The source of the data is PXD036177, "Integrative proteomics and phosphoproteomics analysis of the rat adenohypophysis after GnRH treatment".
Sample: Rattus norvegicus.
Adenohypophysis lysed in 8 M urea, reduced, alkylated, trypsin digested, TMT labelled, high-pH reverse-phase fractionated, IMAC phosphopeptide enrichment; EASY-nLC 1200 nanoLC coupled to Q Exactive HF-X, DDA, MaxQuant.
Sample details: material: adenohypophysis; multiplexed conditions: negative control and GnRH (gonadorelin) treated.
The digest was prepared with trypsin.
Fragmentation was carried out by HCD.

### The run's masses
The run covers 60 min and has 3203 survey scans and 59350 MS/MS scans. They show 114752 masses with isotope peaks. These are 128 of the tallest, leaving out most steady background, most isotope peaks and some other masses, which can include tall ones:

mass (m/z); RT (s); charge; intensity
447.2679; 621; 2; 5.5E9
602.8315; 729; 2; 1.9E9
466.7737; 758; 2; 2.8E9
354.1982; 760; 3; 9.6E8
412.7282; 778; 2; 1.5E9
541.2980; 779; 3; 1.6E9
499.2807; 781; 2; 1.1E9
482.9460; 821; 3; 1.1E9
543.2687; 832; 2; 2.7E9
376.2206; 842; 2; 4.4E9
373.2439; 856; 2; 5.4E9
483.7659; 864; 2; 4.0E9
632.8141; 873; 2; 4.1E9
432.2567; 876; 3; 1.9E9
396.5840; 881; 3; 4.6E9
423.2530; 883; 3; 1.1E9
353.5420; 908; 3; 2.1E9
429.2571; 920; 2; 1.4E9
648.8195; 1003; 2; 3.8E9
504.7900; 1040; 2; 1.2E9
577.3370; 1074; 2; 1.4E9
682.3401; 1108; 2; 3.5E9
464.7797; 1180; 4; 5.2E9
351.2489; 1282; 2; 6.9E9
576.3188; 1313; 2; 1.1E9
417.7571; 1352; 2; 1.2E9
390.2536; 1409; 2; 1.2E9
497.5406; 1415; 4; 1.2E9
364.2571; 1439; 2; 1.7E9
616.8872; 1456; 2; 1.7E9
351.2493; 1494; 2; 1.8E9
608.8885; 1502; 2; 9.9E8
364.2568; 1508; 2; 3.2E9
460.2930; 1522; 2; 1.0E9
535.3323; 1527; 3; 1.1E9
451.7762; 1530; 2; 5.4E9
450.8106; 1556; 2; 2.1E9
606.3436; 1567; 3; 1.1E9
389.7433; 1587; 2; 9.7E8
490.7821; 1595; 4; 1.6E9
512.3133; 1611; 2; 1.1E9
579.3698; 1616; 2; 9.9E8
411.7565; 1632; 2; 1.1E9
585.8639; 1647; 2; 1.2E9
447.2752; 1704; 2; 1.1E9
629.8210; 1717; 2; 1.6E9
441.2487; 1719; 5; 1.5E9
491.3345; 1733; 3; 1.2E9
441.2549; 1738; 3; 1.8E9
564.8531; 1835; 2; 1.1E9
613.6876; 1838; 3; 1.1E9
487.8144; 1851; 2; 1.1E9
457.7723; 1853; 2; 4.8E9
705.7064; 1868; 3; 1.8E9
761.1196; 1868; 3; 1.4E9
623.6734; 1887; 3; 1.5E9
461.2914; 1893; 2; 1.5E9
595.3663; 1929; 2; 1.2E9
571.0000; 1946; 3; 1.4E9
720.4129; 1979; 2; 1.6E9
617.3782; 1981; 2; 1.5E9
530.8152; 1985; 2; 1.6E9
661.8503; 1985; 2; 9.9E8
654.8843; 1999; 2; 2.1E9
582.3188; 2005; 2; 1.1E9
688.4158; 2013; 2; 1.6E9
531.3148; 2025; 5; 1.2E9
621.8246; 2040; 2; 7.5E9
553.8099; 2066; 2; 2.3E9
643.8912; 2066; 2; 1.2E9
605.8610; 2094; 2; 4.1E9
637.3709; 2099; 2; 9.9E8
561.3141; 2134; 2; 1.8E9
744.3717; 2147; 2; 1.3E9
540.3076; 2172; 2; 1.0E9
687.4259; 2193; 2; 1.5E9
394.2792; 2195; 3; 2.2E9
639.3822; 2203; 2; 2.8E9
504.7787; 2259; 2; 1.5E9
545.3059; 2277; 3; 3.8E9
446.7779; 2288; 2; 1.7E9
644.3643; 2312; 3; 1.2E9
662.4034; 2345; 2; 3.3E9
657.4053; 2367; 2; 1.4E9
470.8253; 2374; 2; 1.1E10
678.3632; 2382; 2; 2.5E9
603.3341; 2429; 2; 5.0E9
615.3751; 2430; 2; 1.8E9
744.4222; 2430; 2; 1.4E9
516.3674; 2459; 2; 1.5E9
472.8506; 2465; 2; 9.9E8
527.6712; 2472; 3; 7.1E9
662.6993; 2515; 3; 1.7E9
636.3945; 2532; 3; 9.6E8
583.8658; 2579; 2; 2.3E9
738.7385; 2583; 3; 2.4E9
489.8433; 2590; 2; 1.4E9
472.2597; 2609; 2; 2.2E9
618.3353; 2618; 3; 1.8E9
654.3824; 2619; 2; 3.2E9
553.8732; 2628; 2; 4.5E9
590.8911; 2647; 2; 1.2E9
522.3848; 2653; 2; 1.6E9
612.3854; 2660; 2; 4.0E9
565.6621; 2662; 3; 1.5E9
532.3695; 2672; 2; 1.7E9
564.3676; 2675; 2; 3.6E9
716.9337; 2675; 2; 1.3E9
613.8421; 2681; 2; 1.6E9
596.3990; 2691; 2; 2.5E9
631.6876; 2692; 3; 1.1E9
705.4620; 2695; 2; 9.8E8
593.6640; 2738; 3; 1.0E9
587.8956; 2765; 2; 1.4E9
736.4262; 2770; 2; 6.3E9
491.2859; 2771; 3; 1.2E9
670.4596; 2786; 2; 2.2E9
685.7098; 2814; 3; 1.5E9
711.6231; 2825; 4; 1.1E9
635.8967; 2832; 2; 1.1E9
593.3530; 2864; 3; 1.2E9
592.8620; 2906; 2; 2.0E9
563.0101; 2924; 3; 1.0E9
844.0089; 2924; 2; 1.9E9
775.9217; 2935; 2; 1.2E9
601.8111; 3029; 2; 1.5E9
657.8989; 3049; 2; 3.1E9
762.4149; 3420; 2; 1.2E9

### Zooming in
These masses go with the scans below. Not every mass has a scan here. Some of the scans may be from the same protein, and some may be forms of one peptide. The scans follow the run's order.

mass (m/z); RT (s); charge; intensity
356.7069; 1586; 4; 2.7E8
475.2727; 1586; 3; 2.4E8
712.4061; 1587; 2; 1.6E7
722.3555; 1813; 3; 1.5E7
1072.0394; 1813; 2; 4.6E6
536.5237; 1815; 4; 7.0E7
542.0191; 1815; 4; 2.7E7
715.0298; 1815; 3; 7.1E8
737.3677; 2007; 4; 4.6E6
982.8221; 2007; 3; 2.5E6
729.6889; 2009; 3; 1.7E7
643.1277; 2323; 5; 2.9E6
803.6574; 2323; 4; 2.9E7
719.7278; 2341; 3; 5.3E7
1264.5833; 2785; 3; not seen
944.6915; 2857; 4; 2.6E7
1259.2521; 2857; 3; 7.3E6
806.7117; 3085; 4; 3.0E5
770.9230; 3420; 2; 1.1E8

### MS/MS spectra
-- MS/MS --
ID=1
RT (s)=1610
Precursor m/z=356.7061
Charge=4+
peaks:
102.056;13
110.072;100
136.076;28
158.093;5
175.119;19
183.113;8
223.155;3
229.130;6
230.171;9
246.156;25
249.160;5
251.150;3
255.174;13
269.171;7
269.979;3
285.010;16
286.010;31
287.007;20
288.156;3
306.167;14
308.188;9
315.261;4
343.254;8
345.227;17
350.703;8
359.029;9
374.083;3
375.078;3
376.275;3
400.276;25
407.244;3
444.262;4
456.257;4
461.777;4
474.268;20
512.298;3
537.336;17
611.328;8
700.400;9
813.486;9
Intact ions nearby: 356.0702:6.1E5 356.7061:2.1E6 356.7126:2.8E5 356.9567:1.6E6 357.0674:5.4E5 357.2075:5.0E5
Putative IDs: {"(+229.16)-LGHYLHEVAR": 0.99}
From: Albumin (Alb, P02770)
Annotated peaks: y1 175.119 | y2 246.156 | y3 345.227 | y4 474.268 | y5 611.328 | y5^2+ 306.167 | b1 343.254 | b2 400.276 | b3 537.336 | b3^2+ 269.171 | b4 700.400 | b4^2+ 350.703 | b5 813.486 | b5^2+ 407.244 | y1-17 158.093 | y2-17 229.130 | y4-18 456.257 | a1 315.261 | LH-28 internal 223.155 | LH internal 251.150 | Imm-E 102.056 | Imm-H 110.072 | Imm-Y 136.076 | cleaved tag 230.171

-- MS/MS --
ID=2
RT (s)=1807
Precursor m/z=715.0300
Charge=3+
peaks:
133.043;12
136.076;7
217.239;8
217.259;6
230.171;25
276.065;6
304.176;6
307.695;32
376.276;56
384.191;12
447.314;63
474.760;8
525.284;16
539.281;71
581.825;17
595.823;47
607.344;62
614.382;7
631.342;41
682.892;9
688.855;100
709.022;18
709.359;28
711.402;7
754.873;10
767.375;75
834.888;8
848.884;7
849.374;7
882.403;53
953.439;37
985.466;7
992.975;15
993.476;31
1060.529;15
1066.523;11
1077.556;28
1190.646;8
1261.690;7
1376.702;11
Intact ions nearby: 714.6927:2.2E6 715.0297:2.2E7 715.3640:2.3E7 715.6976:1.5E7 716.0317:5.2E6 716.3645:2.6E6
Putative IDs: {"(+229.16)-LRDNYGELADC(+57.02)C(+57.02)AK(+229.16)": 0.99}
From: Albumin (Alb, P02770)
Annotated peaks: y1 376.276 | y2 447.314 | y3 607.344 | y3^2+ 304.176 | y4 767.375 | y4^2+ 384.191 | y5 882.403 | y6 953.439 | y7 1066.523 | b3 614.382 | b3^2+ 307.695 | b6^2+ 474.760 | b7 1077.556 | b7^2+ 539.281 | b8 1190.646 | b8^2+ 595.823 | b9^2+ 631.342 | b10 1376.702 | b10^2+ 688.855 | b12^2+ 848.884 | b4-17 711.402 | b7-17 1060.529 | prec-18^3+ 709.022 | prec-17^3+ 709.359 | DC(+57.02) internal 276.065 | Imm-C(cam) 133.043 | Imm-Y 136.076 | cleaved tag 230.171

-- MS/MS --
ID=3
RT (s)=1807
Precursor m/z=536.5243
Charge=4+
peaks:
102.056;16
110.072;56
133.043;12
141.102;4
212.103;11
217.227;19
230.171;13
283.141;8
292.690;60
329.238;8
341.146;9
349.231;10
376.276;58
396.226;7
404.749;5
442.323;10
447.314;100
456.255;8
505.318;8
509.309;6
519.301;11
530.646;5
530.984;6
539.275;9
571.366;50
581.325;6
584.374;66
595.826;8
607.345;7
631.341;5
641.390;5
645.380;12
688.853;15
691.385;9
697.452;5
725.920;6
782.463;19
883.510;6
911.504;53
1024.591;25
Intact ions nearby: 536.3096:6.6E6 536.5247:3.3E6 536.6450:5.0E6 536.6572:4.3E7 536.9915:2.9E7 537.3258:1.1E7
The same neutral mass as scan 2, in a different charge state and at about the same time. The peaks in common include scan 2's b7^2+, b8^2+, b9^2+, b10^2+, y1, y2 and y3.
Putative IDs: {"(+229.16)-LRDNYGELADC(+57.02)C(+57.02)AK(+229.16)": 0.99}
From: Albumin (Alb, P02770)
Annotated peaks: y1 376.276 | y2 447.314 | y3 607.345 | b7^2+ 539.275 | b8^2+ 595.826 | b9^2+ 631.341 | b10^2+ 688.853 | Imm-E 102.056 | Imm-C(cam) 133.043 | cleaved tag 230.171

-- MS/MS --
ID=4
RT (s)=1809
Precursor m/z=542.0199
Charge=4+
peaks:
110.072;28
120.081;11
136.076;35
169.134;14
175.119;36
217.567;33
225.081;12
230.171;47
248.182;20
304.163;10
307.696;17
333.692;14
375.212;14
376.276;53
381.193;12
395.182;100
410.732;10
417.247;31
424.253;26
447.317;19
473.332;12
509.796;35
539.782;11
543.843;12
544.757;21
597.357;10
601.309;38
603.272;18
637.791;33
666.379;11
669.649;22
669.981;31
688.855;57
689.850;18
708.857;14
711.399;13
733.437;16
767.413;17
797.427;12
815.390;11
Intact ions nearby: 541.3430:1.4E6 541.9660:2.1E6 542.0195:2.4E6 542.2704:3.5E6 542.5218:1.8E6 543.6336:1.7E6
Putative IDs: {"(+229.16)-LRDNYGELADC(+57.02)C(+57.02)AK(+229.16) with a sodium ion in place of a proton (+21.982 Da); the site is not settled": 0.40}
From: Albumin (Alb, P02770), if the peptide is right
Annotated peaks: y1 376.276 | y2 447.317 | y7^2+ 544.757 | y9^2+ 637.791 | b3^2+ 307.696 | b3-17 597.357 | b4-17 711.399 | Imm-Y 136.076 | cleaved tag 230.171

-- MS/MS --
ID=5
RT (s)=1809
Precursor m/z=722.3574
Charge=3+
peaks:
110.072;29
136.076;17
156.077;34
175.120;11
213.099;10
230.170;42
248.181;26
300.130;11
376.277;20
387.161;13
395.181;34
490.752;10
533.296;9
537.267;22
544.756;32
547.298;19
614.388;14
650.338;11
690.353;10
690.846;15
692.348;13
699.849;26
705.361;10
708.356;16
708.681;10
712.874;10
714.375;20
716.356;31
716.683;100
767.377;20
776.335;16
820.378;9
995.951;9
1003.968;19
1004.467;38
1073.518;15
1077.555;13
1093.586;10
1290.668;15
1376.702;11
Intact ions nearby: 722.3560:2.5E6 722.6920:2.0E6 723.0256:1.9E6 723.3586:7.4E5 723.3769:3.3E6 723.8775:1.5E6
Putative IDs: none found

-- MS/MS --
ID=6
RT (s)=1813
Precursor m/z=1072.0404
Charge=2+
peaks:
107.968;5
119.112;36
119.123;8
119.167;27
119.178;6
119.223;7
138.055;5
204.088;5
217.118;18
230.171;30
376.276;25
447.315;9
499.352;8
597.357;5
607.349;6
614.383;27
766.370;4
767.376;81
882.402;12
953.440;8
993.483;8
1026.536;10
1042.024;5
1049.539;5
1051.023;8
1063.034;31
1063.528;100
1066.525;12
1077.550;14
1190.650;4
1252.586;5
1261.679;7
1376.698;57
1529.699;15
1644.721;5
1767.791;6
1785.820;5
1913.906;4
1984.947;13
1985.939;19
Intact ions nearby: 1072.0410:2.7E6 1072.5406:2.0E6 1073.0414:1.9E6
The same neutral mass as scan 3, in a different charge state and at about the same time. The peaks in common include scan 3's y1, y2 and y3.
Putative IDs: {"(+229.16)-LRDNYGELADC(+57.02)C(+57.02)AK(+229.16)": 0.99}
From: Albumin (Alb, P02770)
Annotated peaks: y1 376.276 | y2 447.315 | y3 607.349 | y4 767.376 | y5 882.402 | y6 953.440 | y7 1066.525 | y9 1252.586 | y11 1529.699 | y12 1644.721 | b2 499.352 | b3 614.383 | b7 1077.550 | b8 1190.650 | b9 1261.679 | b10 1376.698 | b13 1767.791 | b3-17 597.357 | prec-18^2+ 1063.034 | prec-17^2+ 1063.528 | cleaved tag 230.171

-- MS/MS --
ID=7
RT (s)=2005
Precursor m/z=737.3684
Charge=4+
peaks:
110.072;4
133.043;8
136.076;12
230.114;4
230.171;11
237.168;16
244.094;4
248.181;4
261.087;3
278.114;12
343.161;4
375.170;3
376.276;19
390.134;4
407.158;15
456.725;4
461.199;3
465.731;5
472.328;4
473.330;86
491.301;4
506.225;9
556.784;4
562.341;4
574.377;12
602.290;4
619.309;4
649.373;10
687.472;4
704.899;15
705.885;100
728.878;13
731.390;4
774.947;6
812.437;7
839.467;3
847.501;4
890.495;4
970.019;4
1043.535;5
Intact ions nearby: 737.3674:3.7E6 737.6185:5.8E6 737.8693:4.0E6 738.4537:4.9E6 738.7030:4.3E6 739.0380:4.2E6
Putative IDs: {"YNEVLTQC(+57.02)C(+57.02)TESDK(+229.16)AAC(+57.02)LTPK(+229.16)": 0.99}
From: Albumin (Alb, P02770)
Annotated peaks: y1 376.276 | y2 473.330 | y2^2+ 237.168 | y3 574.377 | y10^2+ 774.947 | y11^2+ 839.467 | b2 278.114 | b3 407.158 | b4 506.225 | b5 619.309 | b2-17 261.087 | b3-17 390.134 | TQ internal 230.114 | NE internal 244.094 | NEV internal 343.161 | C(+57.02)LT internal 375.170 | Imm-C(cam) 133.043 | Imm-Y 136.076 | cleaved tag 230.171

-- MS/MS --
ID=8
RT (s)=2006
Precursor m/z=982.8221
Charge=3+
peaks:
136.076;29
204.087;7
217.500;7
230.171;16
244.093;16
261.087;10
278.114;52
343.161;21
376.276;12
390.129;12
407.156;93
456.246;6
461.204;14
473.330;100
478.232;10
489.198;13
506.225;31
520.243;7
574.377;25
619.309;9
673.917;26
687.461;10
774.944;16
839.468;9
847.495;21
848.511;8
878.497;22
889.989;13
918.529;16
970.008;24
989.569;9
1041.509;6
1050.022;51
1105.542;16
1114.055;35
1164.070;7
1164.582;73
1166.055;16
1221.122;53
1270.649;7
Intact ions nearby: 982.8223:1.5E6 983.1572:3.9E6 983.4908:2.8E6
Same neutral mass as scan 7, at another charge and at about the same time. Recurring here: scan 7's b3, b4, b5, y1, y2, y3, y10^2+ and y11^2+.
Putative IDs: {"YNEVLTQC(+57.02)C(+57.02)TESDK(+229.16)AAC(+57.02)LTPK(+229.16)": 0.99}
From: Albumin (Alb, P02770)
Annotated peaks: y1 376.276 | y2 473.330 | y3 574.377 | y4 687.461 | y5 847.495 | y6 918.529 | y7 989.569 | y8^2+ 673.917 | y10^2+ 774.944 | y11^2+ 839.468 | y12^2+ 889.989 | y13^2+ 970.008 | y14^2+ 1050.022 | y15^2+ 1114.055 | y16^2+ 1164.582 | y17^2+ 1221.122 | y18^2+ 1270.649 | b2 278.114 | b3 407.156 | b4 506.225 | b5 619.309 | y14-17^2+ 1041.509 | y15-17^2+ 1105.542 | b2-17 261.087 | b3-17 390.129 | b4-17 489.198 | a4 478.232 | NE internal 244.093 | NEV internal 343.161 | NEVL internal 456.246 | Imm-Y 136.076 | cleaved tag 230.171

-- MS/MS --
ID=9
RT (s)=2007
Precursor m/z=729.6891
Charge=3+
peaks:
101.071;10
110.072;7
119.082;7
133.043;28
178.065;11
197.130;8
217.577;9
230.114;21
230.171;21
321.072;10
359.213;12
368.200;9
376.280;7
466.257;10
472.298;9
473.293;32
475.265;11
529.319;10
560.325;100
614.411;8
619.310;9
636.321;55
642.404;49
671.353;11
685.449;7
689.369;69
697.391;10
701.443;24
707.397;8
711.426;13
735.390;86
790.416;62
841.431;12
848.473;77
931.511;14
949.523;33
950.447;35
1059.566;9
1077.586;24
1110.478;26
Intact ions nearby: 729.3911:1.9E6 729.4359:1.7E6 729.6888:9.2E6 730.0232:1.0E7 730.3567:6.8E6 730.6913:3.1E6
Putative IDs: {"(+229.16)-YNEVLTQC(+57.02)C(+57.02)TESD(-18.01)K(+229.16)": 0.85}
From: Albumin (Alb, P02770)
Annotated peaks: y1 376.280 | y2 473.293 | y3 560.325 | y4 689.369 | y5 790.416 | y6 950.447 | y7 1110.478 | b3 636.321 | b4 735.390 | b5 848.473 | b6 949.523 | b7 1077.586 | y4-18 671.353 | b6-18 931.511 | b7-18 1059.566 | a4 707.397 | TQ internal 230.114 | C(+57.02)C(+57.02) internal 321.072 | Imm-Q 101.071 | Imm-C(cam) 133.043 | cleaved tag 230.171

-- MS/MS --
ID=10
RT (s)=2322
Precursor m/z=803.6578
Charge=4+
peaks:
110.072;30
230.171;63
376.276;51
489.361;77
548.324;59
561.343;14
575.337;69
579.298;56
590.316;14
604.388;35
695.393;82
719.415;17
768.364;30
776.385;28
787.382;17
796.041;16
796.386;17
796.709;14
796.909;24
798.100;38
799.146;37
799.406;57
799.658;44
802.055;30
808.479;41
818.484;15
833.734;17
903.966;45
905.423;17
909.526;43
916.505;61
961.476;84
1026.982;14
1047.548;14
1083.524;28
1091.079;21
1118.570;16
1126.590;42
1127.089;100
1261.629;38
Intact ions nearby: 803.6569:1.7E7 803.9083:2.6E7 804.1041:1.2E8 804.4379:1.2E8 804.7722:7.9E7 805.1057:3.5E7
Putative IDs: {"(+229.16)-TC(+57.02)VADENAENC(+57.02)DK(+229.16)SIHTLFGDK(+229.16)": 0.90}
From: Albumin (Alb, P02770)
Annotated peaks: y1 376.276 | y3 548.324 | y4 695.393 | y5 808.479 | y6 909.526 | b3 590.316 | b5 776.385 | b6 905.423 | b14^2+ 1026.982 | b15^2+ 1083.524 | b16^3+ 768.364 | b17^3+ 802.055 | prec-18^4+ 799.146 | prec-17^4+ 799.406 | Imm-H 110.072 | cleaved tag 230.171 | prec-17^4+ iso1 799.658
Apparently also in the isolation window: (+229.16)-SFDVNK(+229.16)PGC(+57.02)EVDDLK(+229.16) [z=3] - y2 489.361 | b3 579.298 | y3 604.388 | y4 719.415 | y5 818.484 | y9 1261.629

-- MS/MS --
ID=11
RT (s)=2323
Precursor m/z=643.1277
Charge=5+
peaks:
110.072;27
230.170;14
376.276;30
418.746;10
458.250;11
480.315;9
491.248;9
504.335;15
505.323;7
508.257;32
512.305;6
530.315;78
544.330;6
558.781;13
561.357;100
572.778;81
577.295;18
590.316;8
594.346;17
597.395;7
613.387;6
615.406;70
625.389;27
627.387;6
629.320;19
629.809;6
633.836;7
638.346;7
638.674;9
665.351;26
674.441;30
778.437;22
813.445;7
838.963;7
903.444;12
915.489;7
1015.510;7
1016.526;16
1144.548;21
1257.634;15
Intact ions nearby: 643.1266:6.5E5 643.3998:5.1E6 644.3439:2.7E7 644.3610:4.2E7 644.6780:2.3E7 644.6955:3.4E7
Putative IDs: {"(+229.16)-TC(+57.02)VADENAENC(+57.02)DK(+229.16)SIHTLFGDK(+229.16)": 0.60}
From: Albumin (Alb, P02770), if the peptide is right
Annotated peaks: y1 376.276 | b2 491.248 | b3 590.316 | y3-18 530.315 | Imm-H 110.072 | cleaved tag 230.170

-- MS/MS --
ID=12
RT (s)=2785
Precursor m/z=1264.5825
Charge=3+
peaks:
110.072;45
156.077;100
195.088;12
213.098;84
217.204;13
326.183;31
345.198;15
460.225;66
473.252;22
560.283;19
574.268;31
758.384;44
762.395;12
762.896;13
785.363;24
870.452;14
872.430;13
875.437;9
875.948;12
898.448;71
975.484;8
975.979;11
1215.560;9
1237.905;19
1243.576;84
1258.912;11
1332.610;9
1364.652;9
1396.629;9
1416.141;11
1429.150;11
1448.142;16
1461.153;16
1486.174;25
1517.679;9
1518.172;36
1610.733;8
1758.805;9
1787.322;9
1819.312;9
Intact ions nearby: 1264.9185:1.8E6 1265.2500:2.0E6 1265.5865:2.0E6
Putative IDs: {"(+229.16)-DDNPNLPPFQRPEAEAM(+15.99)C(+57.02)TSFQENPTSFLGH": 0.98}
From: Albumin (Alb, P02770)
Annotated peaks: y1 156.077 | y2 213.098 | y3 326.183 | y4 473.252 | y5 560.283 | y7 758.384 | y8 872.430 | b1 345.198 | b2 460.225 | b3 574.268 | b5 785.363 | b6 898.448 | b11^2+ 762.395 | b13^2+ 875.437 | b15^2+ 975.484 | b24^2+ 1517.679 | y2-18 195.088 | a6 870.452 | prec-17^3+ 1258.912 | Imm-H 110.072 | b11^2+ iso1 762.896 | b15^2+ iso1 975.979

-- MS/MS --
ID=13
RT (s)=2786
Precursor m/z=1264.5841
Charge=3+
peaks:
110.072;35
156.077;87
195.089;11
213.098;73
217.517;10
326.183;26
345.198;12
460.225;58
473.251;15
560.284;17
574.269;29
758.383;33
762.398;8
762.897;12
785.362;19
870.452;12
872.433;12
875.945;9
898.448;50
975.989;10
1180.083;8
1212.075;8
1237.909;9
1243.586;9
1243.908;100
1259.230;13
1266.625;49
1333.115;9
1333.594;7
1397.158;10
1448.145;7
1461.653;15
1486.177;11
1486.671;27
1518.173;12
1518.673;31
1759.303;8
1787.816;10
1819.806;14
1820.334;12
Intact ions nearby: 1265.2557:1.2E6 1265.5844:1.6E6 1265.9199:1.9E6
Same precursor as scan 12 and at about the same time. The peaks in common include that scan's b11^2+, y1, y2, y3, y4, y5, y7 and y8.
Putative IDs: {"(+229.16)-DDNPNLPPFQRPEAEAM(+15.99)C(+57.02)TSFQENPTSFLGH": 0.75, "(+229.16)-DDNPNLPPFQRP(+15.99)EAEAMC(+57.02)TSFQENPTSFLGH": 0.15}
Same sequence; the site is what is uncertain.
From: Albumin (Alb, P02770)
Annotated peaks (best match): y1 156.077 | y2 213.098 | y3 326.183 | y4 473.251 | y5 560.284 | y7 758.383 | y8 872.433 | b1 345.198 | b2 460.225 | b3 574.269 | b5 785.362 | b6 898.448 | b11^2+ 762.398 | y2-18 195.089 | a6 870.452 | Imm-H 110.072 | b11^2+ iso1 762.897

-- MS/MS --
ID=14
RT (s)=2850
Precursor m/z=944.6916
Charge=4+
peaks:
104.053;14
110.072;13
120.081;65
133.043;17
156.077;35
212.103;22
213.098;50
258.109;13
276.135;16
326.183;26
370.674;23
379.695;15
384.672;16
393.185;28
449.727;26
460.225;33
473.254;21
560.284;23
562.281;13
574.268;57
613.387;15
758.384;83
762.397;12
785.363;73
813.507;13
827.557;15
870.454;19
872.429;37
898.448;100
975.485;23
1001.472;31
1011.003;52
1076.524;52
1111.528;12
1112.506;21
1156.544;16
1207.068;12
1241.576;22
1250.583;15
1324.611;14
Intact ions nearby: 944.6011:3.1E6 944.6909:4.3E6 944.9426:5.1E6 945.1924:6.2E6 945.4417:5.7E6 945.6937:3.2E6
Relative to scan 12, this peptide measures about 15.99 Da lighter. Recurring here: that scan's b15^2+, y1, y2, y3, y4, y5, y7 and y8.
Putative IDs: {"(+229.16)-DDNPNLPPFQRPEAEAMC(+57.02)TSFQENPTSFLGH": 0.99}
From: Albumin (Alb, P02770)
Annotated peaks: y1 156.077 | y2 213.098 | y3 326.183 | y4 473.254 | y5 560.284 | y7 758.384 | y7^2+ 379.695 | y8 872.429 | y9 1001.472 | b2 460.225 | b3 574.268 | b5 785.363 | b6 898.448 | b11^2+ 762.397 | b15^2+ 975.485 | b16^2+ 1011.003 | b17^2+ 1076.524 | b18^2+ 1156.544 | b19^2+ 1207.068 | b20^2+ 1250.583 | y10-18 1111.528 | y10-17 1112.506 | b20-18^2+ 1241.576 | a6 870.454 | NP internal 212.103 | QE internal 258.109 | FQ internal 276.135 | Imm-M 104.053 | Imm-H 110.072 | Imm-F 120.081 | Imm-C(cam) 133.043

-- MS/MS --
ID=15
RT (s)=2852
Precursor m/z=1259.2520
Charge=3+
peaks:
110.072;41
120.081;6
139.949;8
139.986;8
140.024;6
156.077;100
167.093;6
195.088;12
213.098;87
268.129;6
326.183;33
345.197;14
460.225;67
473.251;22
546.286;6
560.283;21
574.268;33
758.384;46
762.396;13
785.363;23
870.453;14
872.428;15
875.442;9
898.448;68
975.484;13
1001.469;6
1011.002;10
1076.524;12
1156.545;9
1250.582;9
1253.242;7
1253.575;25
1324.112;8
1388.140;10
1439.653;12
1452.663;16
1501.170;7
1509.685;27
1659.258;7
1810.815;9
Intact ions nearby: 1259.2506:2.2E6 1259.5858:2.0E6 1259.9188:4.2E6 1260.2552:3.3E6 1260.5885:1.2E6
The same neutral mass as scan 14, at another charge and at about the same time. The peaks in common include scan 14's y1, y2, y3, y4, y5, y7, y8 and y9.
Putative IDs: {"(+229.16)-DDNPNLPPFQRPEAEAMC(+57.02)TSFQENPTSFLGH": 0.99}
From: Albumin (Alb, P02770)
Annotated peaks: y1 156.077 | y2 213.098 | y3 326.183 | y4 473.251 | y5 560.283 | y7 758.384 | y8 872.428 | y9 1001.469 | y25^2+ 1439.653 | b1 345.197 | b2 460.225 | b3 574.268 | b5 785.363 | b6 898.448 | b11^2+ 762.396 | b13^2+ 875.442 | b15^2+ 975.484 | b16^2+ 1011.002 | b17^2+ 1076.524 | b18^2+ 1156.545 | b20^2+ 1250.582 | b21^2+ 1324.112 | b22^2+ 1388.140 | b23^2+ 1452.663 | b24^2+ 1509.685 | y2-18 195.088 | b24-17^2+ 1501.170 | a6 870.453 | prec-18^3+ 1253.242 | prec-17^3+ 1253.575 | Imm-H 110.072 | Imm-F 120.081

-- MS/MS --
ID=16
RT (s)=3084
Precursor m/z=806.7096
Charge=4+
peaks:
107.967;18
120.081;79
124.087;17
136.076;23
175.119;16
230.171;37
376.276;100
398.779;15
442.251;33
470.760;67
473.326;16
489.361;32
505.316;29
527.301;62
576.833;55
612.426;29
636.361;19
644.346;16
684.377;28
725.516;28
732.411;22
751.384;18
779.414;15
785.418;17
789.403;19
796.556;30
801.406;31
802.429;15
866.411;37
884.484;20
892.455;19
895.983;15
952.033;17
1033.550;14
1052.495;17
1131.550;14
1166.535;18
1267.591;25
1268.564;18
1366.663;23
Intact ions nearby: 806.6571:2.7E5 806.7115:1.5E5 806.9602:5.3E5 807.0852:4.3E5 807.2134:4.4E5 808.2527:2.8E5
Putative IDs: {"(+229.16)-GLVLIAFSQYLQK(+229.16)C(+57.02)PYEEHIK(+229.16)": 0.90}
From: Albumin (Alb, P02770)
Annotated peaks: y1 376.276 | y2 489.361 | y11^2+ 952.033 | y12^2+ 1033.550 | b4 612.426 | b5 725.516 | b6 796.556 | Imm-F 120.081 | Imm-Y 136.076 | cleaved tag 230.171

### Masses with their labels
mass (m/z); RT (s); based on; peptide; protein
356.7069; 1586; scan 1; (+229.16)-LGHYLHEVAR; Alb
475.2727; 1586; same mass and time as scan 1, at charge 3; (+229.16)-LGHYLHEVAR; Alb
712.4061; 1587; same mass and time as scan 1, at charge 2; (+229.16)-LGHYLHEVAR; Alb
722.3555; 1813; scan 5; unknown; -
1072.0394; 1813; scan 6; (+229.16)-LRDNYGELADC(+57.02)C(+57.02)AK(+229.16); Alb
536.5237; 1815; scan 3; (+229.16)-LRDNYGELADC(+57.02)C(+57.02)AK(+229.16); Alb
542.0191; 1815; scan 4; (+229.16)-LRDNYGELADC(+57.02)C(+57.02)AK(+229.16) and a sodium ion in place of a proton (+21.982 Da), position not fixed by the fragments (only a guess); Alb, if the peptide is right
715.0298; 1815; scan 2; (+229.16)-LRDNYGELADC(+57.02)C(+57.02)AK(+229.16); Alb
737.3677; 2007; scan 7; YNEVLTQC(+57.02)C(+57.02)TESDK(+229.16)AAC(+57.02)LTPK(+229.16); Alb
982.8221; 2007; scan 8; YNEVLTQC(+57.02)C(+57.02)TESDK(+229.16)AAC(+57.02)LTPK(+229.16); Alb
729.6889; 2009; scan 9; (+229.16)-YNEVLTQC(+57.02)C(+57.02)TESD(-18.01)K(+229.16); Alb
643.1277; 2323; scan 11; (+229.16)-TC(+57.02)VADENAENC(+57.02)DK(+229.16)SIHTLFGDK(+229.16) (uncertain); Alb, if the peptide is right
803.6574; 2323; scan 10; (+229.16)-TC(+57.02)VADENAENC(+57.02)DK(+229.16)SIHTLFGDK(+229.16); Alb
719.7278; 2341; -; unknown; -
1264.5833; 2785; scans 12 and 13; (+229.16)-DDNPNLPPFQRPEAEAM(+15.99)C(+57.02)TSFQENPTSFLGH; Alb
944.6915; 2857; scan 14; (+229.16)-DDNPNLPPFQRPEAEAMC(+57.02)TSFQENPTSFLGH; Alb
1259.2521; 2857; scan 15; (+229.16)-DDNPNLPPFQRPEAEAMC(+57.02)TSFQENPTSFLGH; Alb
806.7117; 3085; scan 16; (+229.16)-GLVLIAFSQYLQK(+229.16)C(+57.02)PYEEHIK(+229.16); Alb
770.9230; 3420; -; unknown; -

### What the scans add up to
- Scans 1, 2, 3, 6, 7, 8, 9, 10, 12, 13, 14, 15 and 16: 7 peptides of Albumin (Alb, P02770). These scans cover residues 45-65, 76-97, 104-117, 131-168 and 185-205 of its 608 residues. Scans 4 and 11 may belong here too.